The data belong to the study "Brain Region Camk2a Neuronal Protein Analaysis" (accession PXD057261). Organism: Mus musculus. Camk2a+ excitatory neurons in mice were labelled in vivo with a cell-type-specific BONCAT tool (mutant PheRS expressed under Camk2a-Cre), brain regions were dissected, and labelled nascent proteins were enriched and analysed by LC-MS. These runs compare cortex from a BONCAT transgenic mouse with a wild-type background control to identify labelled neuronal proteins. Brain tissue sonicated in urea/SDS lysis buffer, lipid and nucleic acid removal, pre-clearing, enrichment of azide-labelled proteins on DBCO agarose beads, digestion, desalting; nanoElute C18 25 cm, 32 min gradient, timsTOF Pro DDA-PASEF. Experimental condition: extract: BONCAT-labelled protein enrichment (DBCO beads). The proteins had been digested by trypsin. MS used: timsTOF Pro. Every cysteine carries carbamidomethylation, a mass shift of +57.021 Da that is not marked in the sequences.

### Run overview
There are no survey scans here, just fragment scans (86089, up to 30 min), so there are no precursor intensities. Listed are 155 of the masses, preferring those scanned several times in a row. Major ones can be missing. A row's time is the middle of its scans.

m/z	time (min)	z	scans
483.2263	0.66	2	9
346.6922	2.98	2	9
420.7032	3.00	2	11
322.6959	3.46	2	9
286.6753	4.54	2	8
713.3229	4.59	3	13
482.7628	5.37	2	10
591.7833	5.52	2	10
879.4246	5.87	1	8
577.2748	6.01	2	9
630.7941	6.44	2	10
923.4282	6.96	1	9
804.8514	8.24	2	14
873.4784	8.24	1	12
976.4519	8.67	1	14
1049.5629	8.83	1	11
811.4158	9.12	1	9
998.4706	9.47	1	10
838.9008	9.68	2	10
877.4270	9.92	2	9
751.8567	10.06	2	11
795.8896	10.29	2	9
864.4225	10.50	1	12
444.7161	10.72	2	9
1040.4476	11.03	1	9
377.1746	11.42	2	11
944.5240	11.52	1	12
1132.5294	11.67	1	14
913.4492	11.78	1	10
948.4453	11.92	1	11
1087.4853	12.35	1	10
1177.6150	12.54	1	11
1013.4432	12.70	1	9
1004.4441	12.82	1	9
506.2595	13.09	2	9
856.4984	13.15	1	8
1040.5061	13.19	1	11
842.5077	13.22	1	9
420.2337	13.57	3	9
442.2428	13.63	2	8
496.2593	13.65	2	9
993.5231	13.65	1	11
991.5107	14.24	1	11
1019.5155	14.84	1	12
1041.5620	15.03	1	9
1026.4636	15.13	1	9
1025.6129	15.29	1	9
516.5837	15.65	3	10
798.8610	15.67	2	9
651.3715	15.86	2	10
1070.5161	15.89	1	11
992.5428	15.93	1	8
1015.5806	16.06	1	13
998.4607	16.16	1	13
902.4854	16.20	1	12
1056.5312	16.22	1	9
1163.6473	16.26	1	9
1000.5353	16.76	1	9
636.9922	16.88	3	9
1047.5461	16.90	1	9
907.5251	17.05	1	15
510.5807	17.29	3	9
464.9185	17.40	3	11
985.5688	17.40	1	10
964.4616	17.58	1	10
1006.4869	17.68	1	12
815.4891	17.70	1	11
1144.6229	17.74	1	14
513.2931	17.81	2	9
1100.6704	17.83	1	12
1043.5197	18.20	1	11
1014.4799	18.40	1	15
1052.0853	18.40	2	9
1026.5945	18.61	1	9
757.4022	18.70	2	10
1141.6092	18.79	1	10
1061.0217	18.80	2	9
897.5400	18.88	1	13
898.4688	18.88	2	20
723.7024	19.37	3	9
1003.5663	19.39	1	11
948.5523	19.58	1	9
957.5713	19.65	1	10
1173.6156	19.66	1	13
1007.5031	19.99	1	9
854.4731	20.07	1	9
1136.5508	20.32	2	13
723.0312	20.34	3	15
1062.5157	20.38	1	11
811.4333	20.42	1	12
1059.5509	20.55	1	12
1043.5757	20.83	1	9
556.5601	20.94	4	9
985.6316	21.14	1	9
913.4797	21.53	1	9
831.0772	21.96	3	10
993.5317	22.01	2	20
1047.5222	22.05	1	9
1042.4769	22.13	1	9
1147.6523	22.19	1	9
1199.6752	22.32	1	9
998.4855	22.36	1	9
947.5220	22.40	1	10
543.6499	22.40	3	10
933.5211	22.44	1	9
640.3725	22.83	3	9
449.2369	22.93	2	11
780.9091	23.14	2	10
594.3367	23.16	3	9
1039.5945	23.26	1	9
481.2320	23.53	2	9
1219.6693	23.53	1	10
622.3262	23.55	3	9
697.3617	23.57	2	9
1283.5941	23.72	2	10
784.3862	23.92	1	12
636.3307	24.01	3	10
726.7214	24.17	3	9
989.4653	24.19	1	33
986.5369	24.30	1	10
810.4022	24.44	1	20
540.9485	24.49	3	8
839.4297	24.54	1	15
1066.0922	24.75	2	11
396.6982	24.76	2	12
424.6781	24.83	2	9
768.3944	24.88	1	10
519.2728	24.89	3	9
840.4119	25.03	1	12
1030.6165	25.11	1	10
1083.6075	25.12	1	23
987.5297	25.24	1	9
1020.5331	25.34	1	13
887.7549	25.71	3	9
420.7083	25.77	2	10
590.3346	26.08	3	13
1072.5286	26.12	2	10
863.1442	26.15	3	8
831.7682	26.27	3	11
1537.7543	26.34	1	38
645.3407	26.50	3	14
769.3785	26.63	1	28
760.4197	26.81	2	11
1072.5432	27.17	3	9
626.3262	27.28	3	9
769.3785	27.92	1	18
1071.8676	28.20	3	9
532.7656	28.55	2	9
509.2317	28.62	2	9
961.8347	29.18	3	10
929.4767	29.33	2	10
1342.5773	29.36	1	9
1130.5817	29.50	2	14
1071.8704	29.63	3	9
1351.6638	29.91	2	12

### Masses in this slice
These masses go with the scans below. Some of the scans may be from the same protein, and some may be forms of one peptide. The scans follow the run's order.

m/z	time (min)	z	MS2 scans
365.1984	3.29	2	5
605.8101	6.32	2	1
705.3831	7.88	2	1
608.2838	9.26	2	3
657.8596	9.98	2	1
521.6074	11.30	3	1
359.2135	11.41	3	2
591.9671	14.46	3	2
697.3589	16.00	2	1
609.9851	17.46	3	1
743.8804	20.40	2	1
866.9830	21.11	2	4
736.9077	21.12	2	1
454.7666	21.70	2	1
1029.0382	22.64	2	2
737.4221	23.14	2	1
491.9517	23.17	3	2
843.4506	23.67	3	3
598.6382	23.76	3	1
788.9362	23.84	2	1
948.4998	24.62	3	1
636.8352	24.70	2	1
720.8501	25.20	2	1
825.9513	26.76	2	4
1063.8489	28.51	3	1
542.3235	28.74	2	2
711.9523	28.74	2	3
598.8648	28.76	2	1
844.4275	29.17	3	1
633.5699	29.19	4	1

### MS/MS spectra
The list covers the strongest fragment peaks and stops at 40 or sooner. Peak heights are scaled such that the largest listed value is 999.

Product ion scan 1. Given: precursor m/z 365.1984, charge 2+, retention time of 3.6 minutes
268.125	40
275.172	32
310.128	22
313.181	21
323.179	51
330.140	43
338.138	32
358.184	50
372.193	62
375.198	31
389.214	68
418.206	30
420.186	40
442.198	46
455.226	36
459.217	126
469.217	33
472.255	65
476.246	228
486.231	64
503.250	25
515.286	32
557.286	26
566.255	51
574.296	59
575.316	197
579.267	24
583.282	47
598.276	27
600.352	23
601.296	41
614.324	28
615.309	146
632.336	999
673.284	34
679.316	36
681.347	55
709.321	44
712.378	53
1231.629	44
Interpreted peaks:
  275.172 y2
  389.214 y3
  476.246 y4
  575.316 y5
  632.336 y6
  455.226 b5
  583.282 b6
  372.193 y3-NH3
  459.217 y4-NH3
  614.324 y6-H2O
  615.309 y6-NH3
  566.255 b6-NH3
  330.140 int. SNQ
Likeliest peptide: PGVSNQK - 0.99
From: Heat shock 70 kDa protein 12A (Hspa12a, Q8K0U4)

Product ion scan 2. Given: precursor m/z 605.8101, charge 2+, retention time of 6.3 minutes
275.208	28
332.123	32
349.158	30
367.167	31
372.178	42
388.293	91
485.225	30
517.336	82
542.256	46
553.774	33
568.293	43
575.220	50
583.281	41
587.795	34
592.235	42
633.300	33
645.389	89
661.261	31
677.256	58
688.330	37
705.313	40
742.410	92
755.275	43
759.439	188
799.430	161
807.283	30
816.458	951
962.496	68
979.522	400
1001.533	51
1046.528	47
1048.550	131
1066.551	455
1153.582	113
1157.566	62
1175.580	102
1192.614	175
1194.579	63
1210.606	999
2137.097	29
Interpreted peaks:
  275.208 y2
  388.293 y3
  517.336 y4
  645.389 y5
  759.439 y6
  816.458 y7
  979.522 y8
  1066.551 y9
  1153.582 y10
  742.410 y6-NH3
  799.430 y7-NH3
  962.496 y8-NH3
  1048.550 y9-H2O
  568.293 y10-H2O(2+)
  677.256 b7-NH3
  1210.606 precursor
Likeliest peptide: GSSYGNQELKK - 0.99
From: 1-acyl-sn-glycerol-3-phosphate acyltransferase gamma (Agpat3, Q9D517)

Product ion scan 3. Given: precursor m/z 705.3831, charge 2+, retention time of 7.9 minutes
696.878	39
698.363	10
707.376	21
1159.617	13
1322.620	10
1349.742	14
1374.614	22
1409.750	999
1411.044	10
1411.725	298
Interpreted peaks:
  1159.617 y11
  696.878 precursor-NH3(2+)
Likeliest peptide: LHGQLSSLRGEGR - 0.60
From: Arf-GAP with GTPase, ANK repeat and PH domain-containing protein 2 (Agap2, Q3UHD9), if the peptide is right

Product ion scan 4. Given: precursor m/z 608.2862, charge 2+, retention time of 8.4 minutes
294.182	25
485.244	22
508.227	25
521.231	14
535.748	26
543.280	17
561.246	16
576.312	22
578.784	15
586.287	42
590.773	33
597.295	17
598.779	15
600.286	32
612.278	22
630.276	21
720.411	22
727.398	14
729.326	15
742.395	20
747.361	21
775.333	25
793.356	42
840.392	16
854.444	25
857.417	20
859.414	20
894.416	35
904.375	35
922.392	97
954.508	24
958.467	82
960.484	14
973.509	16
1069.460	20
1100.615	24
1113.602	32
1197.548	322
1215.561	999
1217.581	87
Interpreted peaks:
  294.182 y2
  586.287 y4
  742.395 y5
  857.417 y6
  958.467 y7
  630.276 b5
  793.356 b6
  922.392 b7
  1069.460 b8
  840.392 y6-NH3
  612.278 b5-H2O
  775.333 b6-H2O
  904.375 b7-H2O
  1215.561 precursor
Likeliest peptide: EQTDRYEFK - 0.99
From: Protocadherin 7 (Pcdh7, A0A0A6YY83)

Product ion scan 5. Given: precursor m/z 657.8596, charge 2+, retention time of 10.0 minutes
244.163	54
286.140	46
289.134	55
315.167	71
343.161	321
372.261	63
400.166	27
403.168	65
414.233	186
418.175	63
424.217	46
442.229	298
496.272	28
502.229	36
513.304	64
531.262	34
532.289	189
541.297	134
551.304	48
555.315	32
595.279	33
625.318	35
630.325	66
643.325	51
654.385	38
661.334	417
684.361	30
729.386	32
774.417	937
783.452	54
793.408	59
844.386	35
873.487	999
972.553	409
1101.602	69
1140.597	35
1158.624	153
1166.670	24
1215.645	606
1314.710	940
Interpreted peaks:
  244.163 y2
  372.261 y3
  532.289 y4
  661.334 y5
  774.417 y6
  873.487 y7
  972.553 y8
  1101.602 y9
  551.304 y9(2+)
  1158.624 y10
  1215.645 y11
  343.161 b4
  442.229 b5
  541.297 b6
  654.385 b7
  643.325 y5-H2O
  1140.597 y10-H2O
  424.217 b5-H2O
  315.167 a4
  414.233 a5
  513.304 a6
  1314.710 precursor
  286.140 int. GEV
  289.134 int. CK
  400.166 int. ECK-H2O
  403.168 int. IEC
  418.175 int. ECK
  531.262 int. IECK
Likeliest peptide: VGGEVVIECKPK - 0.99
From: Contactin-4 (Cntn4, Q69Z26)

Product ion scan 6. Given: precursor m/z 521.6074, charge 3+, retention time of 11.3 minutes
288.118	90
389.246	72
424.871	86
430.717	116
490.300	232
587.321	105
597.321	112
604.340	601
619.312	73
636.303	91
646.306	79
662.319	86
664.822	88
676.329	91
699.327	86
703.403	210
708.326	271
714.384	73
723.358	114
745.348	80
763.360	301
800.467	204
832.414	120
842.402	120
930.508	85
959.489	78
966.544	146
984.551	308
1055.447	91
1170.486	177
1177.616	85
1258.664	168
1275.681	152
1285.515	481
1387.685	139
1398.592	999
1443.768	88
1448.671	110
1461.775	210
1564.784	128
Interpreted peaks:
  389.246 y3
  490.300 y4
  604.340 y5
  703.403 y6
  800.467 y7
  984.551 y9
  1275.681 y11
  1461.775 y13
  288.118 b3
  676.329 b6
  763.360 b7
  430.717 b8(2+)
  959.489 b9
  587.321 y5-NH3
  966.544 y9-H2O
  1258.664 y11-NH3
  1443.768 y13-H2O
  745.348 b7-H2O
  842.402 b8-H2O
Likeliest peptide: TGEYKPSPVNTLTR - 0.99
From: Protocadherin 7 (Pcdh7, A0A0A6YY83)

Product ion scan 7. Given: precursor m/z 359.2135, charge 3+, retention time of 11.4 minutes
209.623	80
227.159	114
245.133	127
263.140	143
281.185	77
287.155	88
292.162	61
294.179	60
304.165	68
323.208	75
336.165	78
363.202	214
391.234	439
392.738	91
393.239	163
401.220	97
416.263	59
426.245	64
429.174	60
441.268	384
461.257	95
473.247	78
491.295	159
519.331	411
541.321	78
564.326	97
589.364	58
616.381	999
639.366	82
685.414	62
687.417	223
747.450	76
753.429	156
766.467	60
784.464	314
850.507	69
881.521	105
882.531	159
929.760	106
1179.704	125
Interpreted peaks:
  294.179 y2
  391.234 y3
  519.331 y4
  616.381 y5
  687.417 y6
  784.464 y7
  392.738 y7(2+)
  881.521 y8
  441.268 y8(2+)
  292.162 b3
  685.414 b7
  323.208 int. PKP
  363.202 int. PPPA
  491.295 int. PPAPK
Likeliest peptide: PPPPAPKPFK - 0.99
From: Arf-GAP with GTPase, ANK repeat and PH domain-containing protein 2 (Agap2, Q3UHD9)

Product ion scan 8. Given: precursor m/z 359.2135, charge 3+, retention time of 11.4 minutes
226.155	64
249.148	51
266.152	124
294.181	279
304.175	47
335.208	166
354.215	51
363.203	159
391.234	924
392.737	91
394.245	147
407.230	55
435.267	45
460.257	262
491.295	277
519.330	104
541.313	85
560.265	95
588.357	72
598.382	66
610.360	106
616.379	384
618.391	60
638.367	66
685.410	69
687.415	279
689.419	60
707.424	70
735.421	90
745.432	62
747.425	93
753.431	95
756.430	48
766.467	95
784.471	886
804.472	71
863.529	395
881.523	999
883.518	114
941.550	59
Same precursor as scan 7 and at about the same time. The peaks in common include scan 7's y2, y3, y4, y5, y6, y7, y7(2+) and y8.
Interpreted peaks:
  294.181 y2
  391.234 y3
  519.330 y4
  616.379 y5
  687.415 y6
  784.471 y7
  392.737 y7(2+)
  881.523 y8
  460.257 b5
  685.410 b7
  226.155 int. PK
  266.152 int. PPA
  363.203 int. PPPA
  394.245 int. PAPK
  491.295 int. PPAPK
  638.367 int. PAPKPF
Likeliest peptide: PPPPAPKPFK - 0.99
From: Arf-GAP with GTPase, ANK repeat and PH domain-containing protein 2 (Agap2, Q3UHD9)

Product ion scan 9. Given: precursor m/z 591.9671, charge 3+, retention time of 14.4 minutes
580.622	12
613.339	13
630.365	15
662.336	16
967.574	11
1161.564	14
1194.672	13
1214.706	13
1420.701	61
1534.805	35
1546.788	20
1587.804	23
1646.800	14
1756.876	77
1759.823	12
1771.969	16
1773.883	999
Interpreted peaks:
  630.365 y5
  1214.706 y10
  1587.804 y13
  613.339 y5-NH3
  1773.883 precursor
Likeliest peptide: WEEDRDTVIEGLRR - 0.60
From: 1-acyl-sn-glycerol-3-phosphate acyltransferase gamma (Agpat3, Q9D517), if the peptide is right

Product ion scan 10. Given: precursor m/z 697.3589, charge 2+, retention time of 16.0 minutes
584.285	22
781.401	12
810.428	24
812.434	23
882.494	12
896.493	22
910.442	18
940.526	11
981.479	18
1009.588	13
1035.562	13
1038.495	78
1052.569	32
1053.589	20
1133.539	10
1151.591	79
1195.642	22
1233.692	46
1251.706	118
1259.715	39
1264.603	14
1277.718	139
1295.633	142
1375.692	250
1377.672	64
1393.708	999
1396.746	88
Interpreted peaks:
  781.401 y6
  910.442 y7
  981.479 y8
  1038.495 y9
  1151.591 y10
  882.494 b8
  940.526 y9-H3PO4
  1053.589 y10-H3PO4
  1052.569 b10-H3PO4
  1133.539 b10-NH3
  1393.708 precursor
Likeliest peptide: ELLGAELRTS[Phospho]PK - 0.80; else ELLGAELRT[Phospho]SPK - 0.10
Positional isomers that this scan does not fully resolve.
From: Arf-GAP with GTPase, ANK repeat and PH domain-containing protein 2 (Agap2, Q3UHD9)

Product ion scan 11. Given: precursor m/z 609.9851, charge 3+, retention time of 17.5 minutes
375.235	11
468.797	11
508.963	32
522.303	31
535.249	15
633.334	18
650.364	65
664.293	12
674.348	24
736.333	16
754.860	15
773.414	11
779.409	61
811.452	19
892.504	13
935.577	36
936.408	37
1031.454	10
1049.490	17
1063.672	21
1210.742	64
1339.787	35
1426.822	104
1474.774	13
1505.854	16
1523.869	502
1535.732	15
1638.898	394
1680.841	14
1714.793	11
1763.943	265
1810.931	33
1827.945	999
Interpreted peaks:
  935.577 y8
  1063.672 y9
  1210.742 y10
  1339.787 y11
  1426.822 y12
  1523.869 y13
  1638.898 y14
  1505.854 y13-H2O
  1827.945 precursor
Likeliest peptide: [Acetyl]-M[Oxidation]DPSEFKPTPLRVPR - 0.99
From: DNA repair protein SWI5 homolog (Swi5, A0A0A0MQ99)

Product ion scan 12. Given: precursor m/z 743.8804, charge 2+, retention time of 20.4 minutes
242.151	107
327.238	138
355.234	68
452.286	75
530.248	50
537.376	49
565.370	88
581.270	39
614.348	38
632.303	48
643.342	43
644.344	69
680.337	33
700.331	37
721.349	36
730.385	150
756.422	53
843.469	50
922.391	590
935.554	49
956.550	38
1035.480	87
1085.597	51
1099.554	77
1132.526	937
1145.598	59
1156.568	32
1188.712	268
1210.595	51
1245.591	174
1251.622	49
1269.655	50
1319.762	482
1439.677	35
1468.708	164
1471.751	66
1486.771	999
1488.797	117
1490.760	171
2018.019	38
Interpreted peaks:
  581.270 y4
  922.391 y7
  1035.480 y8
  1132.526 y9
  242.151 b3
  355.234 b4
  452.286 b5
  565.370 b6
  327.238 a4
  537.376 a6
Likeliest peptide: LGALPLPEDNYER - 0.90
From: Protocadherin 7 (Pcdh7, A0A0A6YY83)

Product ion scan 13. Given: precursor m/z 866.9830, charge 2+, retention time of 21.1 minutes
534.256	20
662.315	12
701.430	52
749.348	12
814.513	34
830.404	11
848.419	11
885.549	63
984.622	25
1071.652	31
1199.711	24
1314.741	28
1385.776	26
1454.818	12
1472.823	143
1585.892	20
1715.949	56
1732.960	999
Interpreted peaks:
  701.430 y6
  814.513 y7
  885.549 y8
  984.622 y9
  1071.652 y10
  1199.711 y11
  1314.741 y12
  1385.776 y13
  1585.892 y15
  534.256 b5
  662.315 b6
  749.348 b7
  848.419 b8
  830.404 b8-H2O
  1732.960 precursor
Likeliest peptide: FISADQSVALGELVKR - 0.99
From: Heat shock 70 kDa protein 12A (Hspa12a, Q8K0U4)

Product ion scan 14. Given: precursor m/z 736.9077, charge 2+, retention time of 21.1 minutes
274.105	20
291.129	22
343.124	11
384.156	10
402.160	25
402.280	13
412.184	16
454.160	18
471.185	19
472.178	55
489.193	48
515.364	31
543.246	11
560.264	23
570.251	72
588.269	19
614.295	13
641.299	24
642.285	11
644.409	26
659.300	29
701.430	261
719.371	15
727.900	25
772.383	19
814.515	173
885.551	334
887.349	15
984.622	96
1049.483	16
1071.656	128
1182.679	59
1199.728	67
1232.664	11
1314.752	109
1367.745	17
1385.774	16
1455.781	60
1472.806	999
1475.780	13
Relative to scan 13, the neutral mass is about 260.15 Da lighter. Recurring here: that scan's y6, y7, y8, y9, y10, y12 and y13. Shifted by that mass: that scan's b5 to 274.105 (b3 here), b6 to 402.160 (b4 here), b7 to 489.193 (b5 here), b8 to 588.269 (b6 here).
Interpreted peaks:
  402.280 y3
  515.364 y4
  644.409 y5
  701.430 y6
  814.515 y7
  885.551 y8
  984.622 y9
  1071.656 y10
  1314.752 y12
  1385.774 y13
  274.105 b3
  402.160 b4
  489.193 b5
  588.269 b6
  659.300 b7
  772.383 b8
  1182.679 y11-NH3
  384.156 b4-H2O
  471.185 b5-H2O
  570.251 b6-H2O
  560.264 a6
  727.900 precursor-H2O(2+)
  1472.806 precursor
Likeliest peptide: SADQSVALGELVKR - 0.99
From: Heat shock 70 kDa protein 12A (Hspa12a, Q8K0U4)

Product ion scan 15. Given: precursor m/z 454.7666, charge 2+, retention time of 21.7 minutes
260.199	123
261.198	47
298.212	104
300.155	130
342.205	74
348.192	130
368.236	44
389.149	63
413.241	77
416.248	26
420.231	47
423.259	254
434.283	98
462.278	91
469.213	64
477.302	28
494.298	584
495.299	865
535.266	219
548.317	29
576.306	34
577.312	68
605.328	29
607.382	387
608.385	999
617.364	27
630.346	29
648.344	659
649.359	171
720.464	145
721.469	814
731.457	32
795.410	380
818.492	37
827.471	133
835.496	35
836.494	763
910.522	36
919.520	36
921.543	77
Interpreted peaks:
  260.199 y2
  423.259 y3
  494.298 y4
  607.382 y5
  720.464 y6
Likeliest peptide: MGLLAYLK - 0.99
From: 1-acyl-sn-glycerol-3-phosphate acyltransferase gamma (Agpat3, Q9D517)

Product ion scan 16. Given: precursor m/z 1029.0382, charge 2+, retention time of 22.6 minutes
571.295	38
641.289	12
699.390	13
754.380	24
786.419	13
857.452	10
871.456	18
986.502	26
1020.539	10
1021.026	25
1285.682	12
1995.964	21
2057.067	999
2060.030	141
Interpreted peaks:
  571.295 y5
  699.390 y6
  786.419 y7
  857.452 y8
  986.502 y9
  1285.682 y12
  871.456 b8
  641.289 b6-H2O
  754.380 b7-H2O
  2057.067 precursor
Likeliest peptide: [Gln->pyro-Glu]-QPLYSSIVTVEASKPNGQR - 0.90
From: Protocadherin 7 (Pcdh7, A0A0A6YY83)

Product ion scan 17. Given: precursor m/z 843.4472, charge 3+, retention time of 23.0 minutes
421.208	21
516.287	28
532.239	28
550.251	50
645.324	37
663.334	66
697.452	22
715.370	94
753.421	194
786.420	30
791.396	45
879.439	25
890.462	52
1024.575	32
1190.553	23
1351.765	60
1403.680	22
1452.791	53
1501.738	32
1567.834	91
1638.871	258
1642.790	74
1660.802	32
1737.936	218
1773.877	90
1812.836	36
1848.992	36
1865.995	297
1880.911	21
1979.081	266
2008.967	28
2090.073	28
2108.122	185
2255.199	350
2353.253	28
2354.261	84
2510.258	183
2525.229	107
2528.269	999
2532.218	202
Interpreted peaks:
  1351.765 y12
  1567.834 y14
  1638.871 y15
  1737.936 y16
  1865.995 y17
  1979.081 y18
  2108.122 y19
  2255.199 y20
  2354.261 y21
  421.208 b4
  550.251 b5
  663.334 b6
  791.396 b7
  890.462 b8
  532.239 b5-H2O
  645.324 b6-H2O
Likeliest peptide: SSVFELQVADTPDGEKQPQLIVK - 0.99
From: Protocadherin 7 (Pcdh7, A0A0A6YY83)

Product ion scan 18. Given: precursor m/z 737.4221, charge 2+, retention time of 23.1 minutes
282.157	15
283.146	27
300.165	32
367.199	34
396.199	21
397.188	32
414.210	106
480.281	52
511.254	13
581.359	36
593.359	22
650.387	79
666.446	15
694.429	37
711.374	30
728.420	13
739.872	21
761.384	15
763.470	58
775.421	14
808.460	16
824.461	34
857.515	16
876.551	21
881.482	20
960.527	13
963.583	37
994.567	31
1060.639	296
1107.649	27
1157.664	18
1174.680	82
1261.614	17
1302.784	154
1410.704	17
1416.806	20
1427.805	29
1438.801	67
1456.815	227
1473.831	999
Interpreted peaks:
  367.199 y3
  480.281 y4
  593.359 y5
  650.387 y6
  763.470 y7
  876.551 y8
  963.583 y9
  1060.639 y10
  1174.680 y11
  1302.784 y12
  1416.806 y13
  300.165 b3
  414.210 b4
  511.254 b5
  711.374 b7
  824.461 b8
  881.482 b9
  994.567 b10
  1107.649 b11
  1157.664 y11-NH3
  282.157 b3-H2O
  396.199 b4-H2O
  397.188 b4-NH3
  728.420 precursor-H2O(2+)
  1473.831 precursor
Likeliest peptide: GNKNPSLLGILYGK - 0.99
From: 1-acyl-sn-glycerol-3-phosphate acyltransferase gamma (Agpat3, Q9D517)

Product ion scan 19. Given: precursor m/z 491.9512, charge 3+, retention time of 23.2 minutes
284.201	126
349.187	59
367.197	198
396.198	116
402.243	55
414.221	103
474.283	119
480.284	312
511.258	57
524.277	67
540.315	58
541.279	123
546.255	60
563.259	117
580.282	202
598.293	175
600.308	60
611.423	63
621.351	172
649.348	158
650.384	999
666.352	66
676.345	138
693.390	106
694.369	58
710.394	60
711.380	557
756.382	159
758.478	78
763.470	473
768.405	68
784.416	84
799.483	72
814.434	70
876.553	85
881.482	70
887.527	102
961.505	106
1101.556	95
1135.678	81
The same neutral mass as scan 18, at another charge and at about the same time. The peaks in common include that scan's b5, b7, b9, y3, y4, y6, y7 and y8.
Interpreted peaks:
  367.197 y3
  480.284 y4
  650.384 y6
  763.470 y7
  876.553 y8
  511.258 b5
  598.293 b6
  711.380 b7
  881.482 b9
  349.187 y3-H2O
  396.198 b4-H2O
  580.282 b6-H2O
Likeliest peptide: GNKNPSLLGILYGK - 0.99
From: 1-acyl-sn-glycerol-3-phosphate acyltransferase gamma (Agpat3, Q9D517)

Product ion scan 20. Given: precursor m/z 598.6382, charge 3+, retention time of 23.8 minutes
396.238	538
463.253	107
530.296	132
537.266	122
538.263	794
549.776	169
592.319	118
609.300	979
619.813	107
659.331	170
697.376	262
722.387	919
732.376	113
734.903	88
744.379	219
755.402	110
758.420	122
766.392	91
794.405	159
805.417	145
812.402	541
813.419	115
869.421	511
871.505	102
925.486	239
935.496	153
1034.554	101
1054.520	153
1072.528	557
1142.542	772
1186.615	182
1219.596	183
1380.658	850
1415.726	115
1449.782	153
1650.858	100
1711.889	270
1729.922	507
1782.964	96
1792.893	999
Interpreted peaks:
  538.263 y4
  609.300 y5
  722.387 y6
  869.421 y7
  396.238 b4
  697.376 b6
  812.402 b7
  925.486 b8
  463.253 b8(2+)
  1072.528 b9
  805.417 y7-CH4SO
  1380.658 y11-H2O
  794.405 b7-H2O
  1054.520 b9-H2O
  619.813 b11-H2O(2+)
Likeliest peptide: RPAAW[Oxidation]VDLM[Oxidation]IAFESR - 0.70
From: Heat shock 70 kDa protein 12A (Hspa12a, Q8K0U4), if the peptide is right

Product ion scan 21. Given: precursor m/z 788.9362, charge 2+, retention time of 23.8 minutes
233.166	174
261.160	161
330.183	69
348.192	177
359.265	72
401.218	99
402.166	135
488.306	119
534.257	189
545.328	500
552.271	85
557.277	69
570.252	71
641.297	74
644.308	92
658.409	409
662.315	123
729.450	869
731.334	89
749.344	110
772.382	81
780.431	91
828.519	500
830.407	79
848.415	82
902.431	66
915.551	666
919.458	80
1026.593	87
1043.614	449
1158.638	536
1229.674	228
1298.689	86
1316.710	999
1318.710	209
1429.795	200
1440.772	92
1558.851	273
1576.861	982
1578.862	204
Relative to scan 13, this peptide measures about 156.09 Da lighter. Recurring here: that scan's b5, b6, b7 and b8. Shifted by that mass: that scan's y6 to 545.328 (y5 here), y7 to 658.409 (y6 here), y8 to 729.450 (y7 here), y9 to 828.519 (y8 here), y10 to 915.551 (y9 here).
Interpreted peaks:
  359.265 y3
  488.306 y4
  545.328 y5
  658.409 y6
  729.450 y7
  828.519 y8
  915.551 y9
  1043.614 y10
  1158.638 y11
  1229.674 y12
  1316.710 y13
  1429.795 y14
  261.160 b2
  348.192 b3
  534.257 b5
  662.315 b6
  749.344 b7
  848.415 b8
  919.458 b9
  1298.689 y13-H2O
  330.183 b3-H2O
  401.218 b4-H2O
  644.308 b6-H2O
  731.334 b7-H2O
  830.407 b8-H2O
  902.431 b9-NH3
  233.166 a2
  1576.861 precursor
Likeliest peptide: FISADQSVALGELVK - 0.99
From: Heat shock 70 kDa protein 12A (Hspa12a, Q8K0U4)

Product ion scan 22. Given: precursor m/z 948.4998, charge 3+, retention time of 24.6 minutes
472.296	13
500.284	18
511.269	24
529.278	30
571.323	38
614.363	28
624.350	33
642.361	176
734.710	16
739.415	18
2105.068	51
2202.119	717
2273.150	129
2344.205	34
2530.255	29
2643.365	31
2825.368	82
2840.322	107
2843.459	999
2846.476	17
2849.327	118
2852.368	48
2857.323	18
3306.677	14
Interpreted peaks:
  2105.068 y23
  2202.119 y24
  2273.150 y25
  2344.205 y26
  2530.255 y27
  2643.365 y28
  500.284 b4
  571.323 b5
  642.361 b6
  739.415 b7
  624.350 b6-H2O
  472.296 a4
  614.363 a6
  2843.459 precursor
Likeliest peptide: LSLWAAPPGPPLSGGLSPDSKPGGAPSSSR - 0.60
From: Arf-GAP with GTPase, ANK repeat and PH domain-containing protein 2 (Agap2, Q3UHD9), if the peptide is right

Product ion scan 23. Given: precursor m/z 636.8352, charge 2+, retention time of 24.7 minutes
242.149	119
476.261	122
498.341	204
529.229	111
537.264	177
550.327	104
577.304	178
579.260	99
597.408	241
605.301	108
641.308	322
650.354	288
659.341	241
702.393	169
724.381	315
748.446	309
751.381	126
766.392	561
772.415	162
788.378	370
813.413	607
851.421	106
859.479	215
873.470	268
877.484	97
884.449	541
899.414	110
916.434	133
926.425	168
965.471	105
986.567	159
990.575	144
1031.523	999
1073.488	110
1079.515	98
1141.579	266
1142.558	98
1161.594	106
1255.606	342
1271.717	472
Interpreted peaks:
  537.264 y4
  650.354 y5
  813.413 y6
  884.449 y7
  1031.523 y8
  242.149 b2
  1141.579 y9-H2O
  1142.558 y9-NH3
  605.301 b5-H2O
Likeliest peptide: LQFAYLENFK - 0.99
From: Contactin-4 (Cntn4, Q69Z26) (or a close relative)

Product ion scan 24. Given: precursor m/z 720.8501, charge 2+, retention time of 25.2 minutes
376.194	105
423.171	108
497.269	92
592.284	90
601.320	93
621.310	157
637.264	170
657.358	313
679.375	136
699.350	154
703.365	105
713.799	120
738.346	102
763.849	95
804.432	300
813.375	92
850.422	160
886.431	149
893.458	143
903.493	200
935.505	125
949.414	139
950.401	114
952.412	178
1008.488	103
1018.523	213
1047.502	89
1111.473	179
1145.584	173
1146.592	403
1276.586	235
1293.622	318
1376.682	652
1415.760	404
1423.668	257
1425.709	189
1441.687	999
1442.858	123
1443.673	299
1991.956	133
Interpreted peaks:
  657.358 y5
  804.432 y6
  903.493 y7
  1018.523 y8
  1146.592 y9
  1293.622 y10
  423.171 b3
  637.264 b5
  1276.586 b10-H2O
Likeliest peptide: FM[Oxidation]QDVFTFYVK - 0.99
From: Protocadherin 7 (Pcdh7, A0A0A6YY83)

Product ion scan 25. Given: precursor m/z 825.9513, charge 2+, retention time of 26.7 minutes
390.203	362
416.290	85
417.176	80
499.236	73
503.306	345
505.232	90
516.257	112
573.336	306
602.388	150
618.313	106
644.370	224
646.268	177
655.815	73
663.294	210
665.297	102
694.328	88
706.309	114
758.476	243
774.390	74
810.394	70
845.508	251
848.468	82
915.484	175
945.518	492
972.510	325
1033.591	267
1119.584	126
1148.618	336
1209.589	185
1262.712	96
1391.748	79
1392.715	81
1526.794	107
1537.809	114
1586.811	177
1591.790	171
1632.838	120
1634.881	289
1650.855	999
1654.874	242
Interpreted peaks:
  416.290 y4
  602.388 y6
  758.476 y8
  845.508 y9
  1033.591 y11
  1148.618 y12
  1537.809 y15
  390.203 b3
  618.313 b5
  505.232 int. FEID
Likeliest peptide: LFEIDSTSGVVSLVGK - 0.99
From: Protocadherin 7 (Pcdh7, A0A0A6YY83)

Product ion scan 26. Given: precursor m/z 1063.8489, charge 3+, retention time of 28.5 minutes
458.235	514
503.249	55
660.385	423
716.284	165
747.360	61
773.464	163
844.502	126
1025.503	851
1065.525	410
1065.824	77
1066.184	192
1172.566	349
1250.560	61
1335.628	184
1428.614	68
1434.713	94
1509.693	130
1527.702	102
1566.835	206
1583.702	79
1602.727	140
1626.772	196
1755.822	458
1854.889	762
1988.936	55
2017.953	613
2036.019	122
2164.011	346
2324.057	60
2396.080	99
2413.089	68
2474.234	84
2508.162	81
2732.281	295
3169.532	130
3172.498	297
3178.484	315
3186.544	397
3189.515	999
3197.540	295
Interpreted peaks:
  458.235 y4
  1025.503 y9
  1172.566 y10
  1335.628 y11
  1434.713 y12
  2474.234 y22
  716.284 b7
  1527.702 b15
  1626.772 b16
  1755.822 b17
  1854.889 b18
  2017.953 b19
  2732.281 b25
  2164.011 y19-NH3
  1509.693 b15-H2O
  3189.515 precursor
Likeliest peptide: VGDTNDNPPVFGQSVVEVYFPENNIPGER - 0.90
From: Protocadherin 7 (Pcdh7, A0A0A6YY83)

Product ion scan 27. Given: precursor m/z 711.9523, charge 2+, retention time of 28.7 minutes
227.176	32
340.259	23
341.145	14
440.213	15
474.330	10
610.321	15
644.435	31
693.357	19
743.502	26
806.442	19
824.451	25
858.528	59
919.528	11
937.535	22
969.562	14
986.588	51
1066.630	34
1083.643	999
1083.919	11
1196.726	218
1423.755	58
Interpreted peaks:
  474.330 y4
  644.435 y6
  743.502 y7
  858.528 y8
  986.588 y9
  1083.643 y10
  1196.726 y11
  227.176 b2
  340.259 b3
  969.562 y9-NH3
  341.145 int. PQD
  440.213 int. PQDV
  610.321 int. PQDVGL
Likeliest peptide: IIIPQDVGLTILK - 0.99
From: Heat shock 70 kDa protein 12A (Hspa12a, Q8K0U4)

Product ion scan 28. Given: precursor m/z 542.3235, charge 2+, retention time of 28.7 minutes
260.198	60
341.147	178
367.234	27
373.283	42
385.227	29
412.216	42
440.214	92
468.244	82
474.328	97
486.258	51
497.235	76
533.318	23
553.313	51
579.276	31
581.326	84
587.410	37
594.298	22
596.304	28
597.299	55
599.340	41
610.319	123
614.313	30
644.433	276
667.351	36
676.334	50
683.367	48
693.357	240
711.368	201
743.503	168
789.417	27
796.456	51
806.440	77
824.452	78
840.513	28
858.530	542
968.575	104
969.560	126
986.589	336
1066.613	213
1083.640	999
Relative to scan 27, the neutral mass is about 339.26 Da lighter. Recurring here: that scan's y4, y6, y7, y8 and y9.
Interpreted peaks:
  260.198 y2
  373.283 y3
  474.328 y4
  587.410 y5
  644.433 y6
  743.503 y7
  858.530 y8
  986.589 y9
  341.147 b3
  440.214 b4
  497.235 b5
  610.319 b6
  711.368 b7
  824.452 b8
  840.513 y8-H2O
  968.575 y9-H2O
  969.560 y9-NH3
  693.357 b7-H2O
  806.440 b8-H2O
  412.216 a4
  796.456 a8
  533.318 precursor-H2O(2+)
  1083.640 precursor
Likeliest peptide: PQDVGLTILK - 0.99
From: Heat shock 70 kDa protein 12A (Hspa12a, Q8K0U4)

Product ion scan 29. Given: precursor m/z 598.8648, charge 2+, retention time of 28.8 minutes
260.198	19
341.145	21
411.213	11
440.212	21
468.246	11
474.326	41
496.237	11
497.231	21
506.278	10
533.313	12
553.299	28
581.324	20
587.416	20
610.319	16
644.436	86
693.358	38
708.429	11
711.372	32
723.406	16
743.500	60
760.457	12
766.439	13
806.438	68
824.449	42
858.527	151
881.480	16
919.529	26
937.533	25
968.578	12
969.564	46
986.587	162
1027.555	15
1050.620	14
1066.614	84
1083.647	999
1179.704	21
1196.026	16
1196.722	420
Relative to scan 28, this peptide measures about 113.08 Da heavier. Shared peaks include that scan's y2, y4, y5, y6, y7, y8 and y9. Moved by the same mass: that scan's b4 to 553.299 (b5 here), b5 to 610.319 (b6 here), b6 to 723.406 (b7 here), b7 to 824.449 (b8 here), b8 to 937.533 (b9 here).
Interpreted peaks:
  260.198 y2
  474.326 y4
  587.416 y5
  644.436 y6
  743.500 y7
  858.527 y8
  986.587 y9
  1083.647 y10
  553.299 b5
  610.319 b6
  723.406 b7
  824.449 b8
  937.533 b9
  1050.620 b10
  968.578 y9-H2O
  969.564 y9-NH3
  1066.614 y10-NH3
  533.313 y10-H2O(2+)
  806.438 b8-H2O
  919.529 b9-H2O
  1196.722 precursor
  341.145 int. PQD
  440.212 int. PQDV
Likeliest peptide: IPQDVGLTILK - 0.99
From: Heat shock 70 kDa protein 12A (Hspa12a, Q8K0U4)

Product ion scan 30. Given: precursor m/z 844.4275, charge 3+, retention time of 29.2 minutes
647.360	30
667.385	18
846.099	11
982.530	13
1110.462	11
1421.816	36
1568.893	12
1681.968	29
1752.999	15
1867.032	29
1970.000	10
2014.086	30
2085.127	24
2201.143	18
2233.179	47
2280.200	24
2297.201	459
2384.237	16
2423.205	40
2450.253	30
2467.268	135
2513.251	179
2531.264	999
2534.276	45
Interpreted peaks:
  667.385 y5
  982.530 y8
  647.360 y11(2+)
  1421.816 y12
  1568.893 y13
  1681.968 y14
  1752.999 y15
  1867.032 y16
  2014.086 y17
  2085.127 y18
  2297.201 y20
  2384.237 y21
  1110.462 b10
  2280.200 y20-NH3
  2531.264 precursor
Likeliest peptide: M[Oxidation]SPDAM[Oxidation]NALFKPTIDSIIEHLR - 0.99
From: Heat shock 70 kDa protein 12A (Hspa12a, Q8K0U4)

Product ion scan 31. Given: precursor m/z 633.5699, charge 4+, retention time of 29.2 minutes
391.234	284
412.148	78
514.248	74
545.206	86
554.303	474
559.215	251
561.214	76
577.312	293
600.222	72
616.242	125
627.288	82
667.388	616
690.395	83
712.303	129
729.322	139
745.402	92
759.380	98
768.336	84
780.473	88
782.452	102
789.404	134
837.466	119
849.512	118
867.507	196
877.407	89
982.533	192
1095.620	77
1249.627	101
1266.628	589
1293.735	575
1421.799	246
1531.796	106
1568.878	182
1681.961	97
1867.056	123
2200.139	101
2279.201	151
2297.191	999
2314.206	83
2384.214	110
Same neutral mass as scan 30, at another charge and at about the same time. Shared peaks include that scan's y5, y8, y12, y13, y14, y16, y20 and y21.
Interpreted peaks:
  554.303 y4
  667.388 y5
  780.473 y6
  867.507 y7
  982.533 y8
  1095.620 y9
  1421.799 y12
  1568.878 y13
  1681.961 y14
  1867.056 y16
  2200.139 y19
  2297.191 y20
  2384.214 y21
  2279.201 y20-H2O
  514.248 int. PTIDS
  545.206 int. PDAM[Oxidation]N
  616.242 int. PDAM[Oxidation]NA
Likeliest peptide: M[Oxidation]SPDAM[Oxidation]NALFKPTIDSIIEHLR - 0.99
From: Heat shock 70 kDa protein 12A (Hspa12a, Q8K0U4)
Probable co-eluting peptide: EANNFLWPFK [z=2] - y3 391.234, y4 577.312, y5 690.395, y6 837.466

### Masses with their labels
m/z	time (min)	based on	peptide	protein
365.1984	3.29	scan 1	PGVSNQK	Hspa12a
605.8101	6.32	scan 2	GSSYGNQELKK	Agpat3
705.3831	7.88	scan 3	LHGQLSSLRGEGR (uncertain)	Agap2, if the peptide is right
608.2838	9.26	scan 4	EQTDRYEFK	Pcdh7
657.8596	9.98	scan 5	VGGEVVIECKPK	Cntn4
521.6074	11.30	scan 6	TGEYKPSPVNTLTR	Pcdh7
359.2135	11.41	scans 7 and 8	PPPPAPKPFK	Agap2
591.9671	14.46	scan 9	WEEDRDTVIEGLRR (uncertain)	Agpat3, if the peptide is right
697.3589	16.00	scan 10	ELLGAELRTS[Phospho]PK (site uncertain)	Agap2
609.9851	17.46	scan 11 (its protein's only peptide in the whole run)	[Acetyl]-M[Oxidation]DPSEFKPTPLRVPR	Swi5 (rests on one peptide)
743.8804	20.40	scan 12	LGALPLPEDNYER	Pcdh7
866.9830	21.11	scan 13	FISADQSVALGELVKR	Hspa12a
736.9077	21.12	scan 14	SADQSVALGELVKR	Hspa12a
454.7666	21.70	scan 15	MGLLAYLK	Agpat3
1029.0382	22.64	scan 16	[Gln->pyro-Glu]-QPLYSSIVTVEASKPNGQR	Pcdh7
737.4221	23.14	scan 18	GNKNPSLLGILYGK	Agpat3
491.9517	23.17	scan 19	GNKNPSLLGILYGK	Agpat3
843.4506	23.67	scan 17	SSVFELQVADTPDGEKQPQLIVK	Pcdh7
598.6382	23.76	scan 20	RPAAW[Oxidation]VDLM[Oxidation]IAFESR (uncertain)	Hspa12a, if the peptide is right
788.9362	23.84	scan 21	FISADQSVALGELVK	Hspa12a
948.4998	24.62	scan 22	LSLWAAPPGPPLSGGLSPDSKPGGAPSSSR (uncertain)	Agap2, if the peptide is right
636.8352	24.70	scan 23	LQFAYLENFK	Cntn4 (or a close relative)
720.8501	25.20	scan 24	FM[Oxidation]QDVFTFYVK	Pcdh7
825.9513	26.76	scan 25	LFEIDSTSGVVSLVGK	Pcdh7
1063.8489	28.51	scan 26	VGDTNDNPPVFGQSVVEVYFPENNIPGER	Pcdh7
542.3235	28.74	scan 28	PQDVGLTILK	Hspa12a
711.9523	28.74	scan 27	IIIPQDVGLTILK	Hspa12a
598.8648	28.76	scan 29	IPQDVGLTILK	Hspa12a
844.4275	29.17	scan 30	M[Oxidation]SPDAM[Oxidation]NALFKPTIDSIIEHLR	Hspa12a
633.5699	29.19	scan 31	M[Oxidation]SPDAM[Oxidation]NALFKPTIDSIIEHLR	Hspa12a

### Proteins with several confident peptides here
- Scans 1, 13, 14, 21, 27, 28, 29, 30 and 31: 8 peptides of Heat shock 70 kDa protein 12A (Hspa12a, Q8K0U4). These scans cover residues 92-98, 443-464, 504-516 and 571-586 of its 675 residues. Scan 20 may belong here too.
- Scans 2, 15, 18 and 19: 3 peptides of 1-acyl-sn-glycerol-3-phosphate acyltransferase gamma (Agpat3, Q9D517). These scans cover residues 1-8, 234-247 and 364-374 of its 376 residues. Scan 9 may belong here too.
- Scans 4, 6, 12, 16, 17, 24, 25 and 26: 8 peptides of Protocadherin 7 (Pcdh7, A0A0A6YY83). These scans cover residues 241-263, 525-553, 600-608, 639-649, 791-806, 945-963, 1103-1115 and 1237-1250 of its 1255 residues.
- Scans 5 and 23: 2 peptides of Contactin-4 (Cntn4, Q69Z26). These scans cover residues 116-125 and 421-432 of its 1026 residues. 1 of the peptides could also come from a close relative.
- Scans 7, 8 and 10: 2 peptides of Arf-GAP with GTPase, ANK repeat and PH domain-containing protein 2 (Agap2, Q3UHD9). These scans cover residues 182-191 and 373-384 of its 1186 residues. Scans 3 and 22 may belong here too.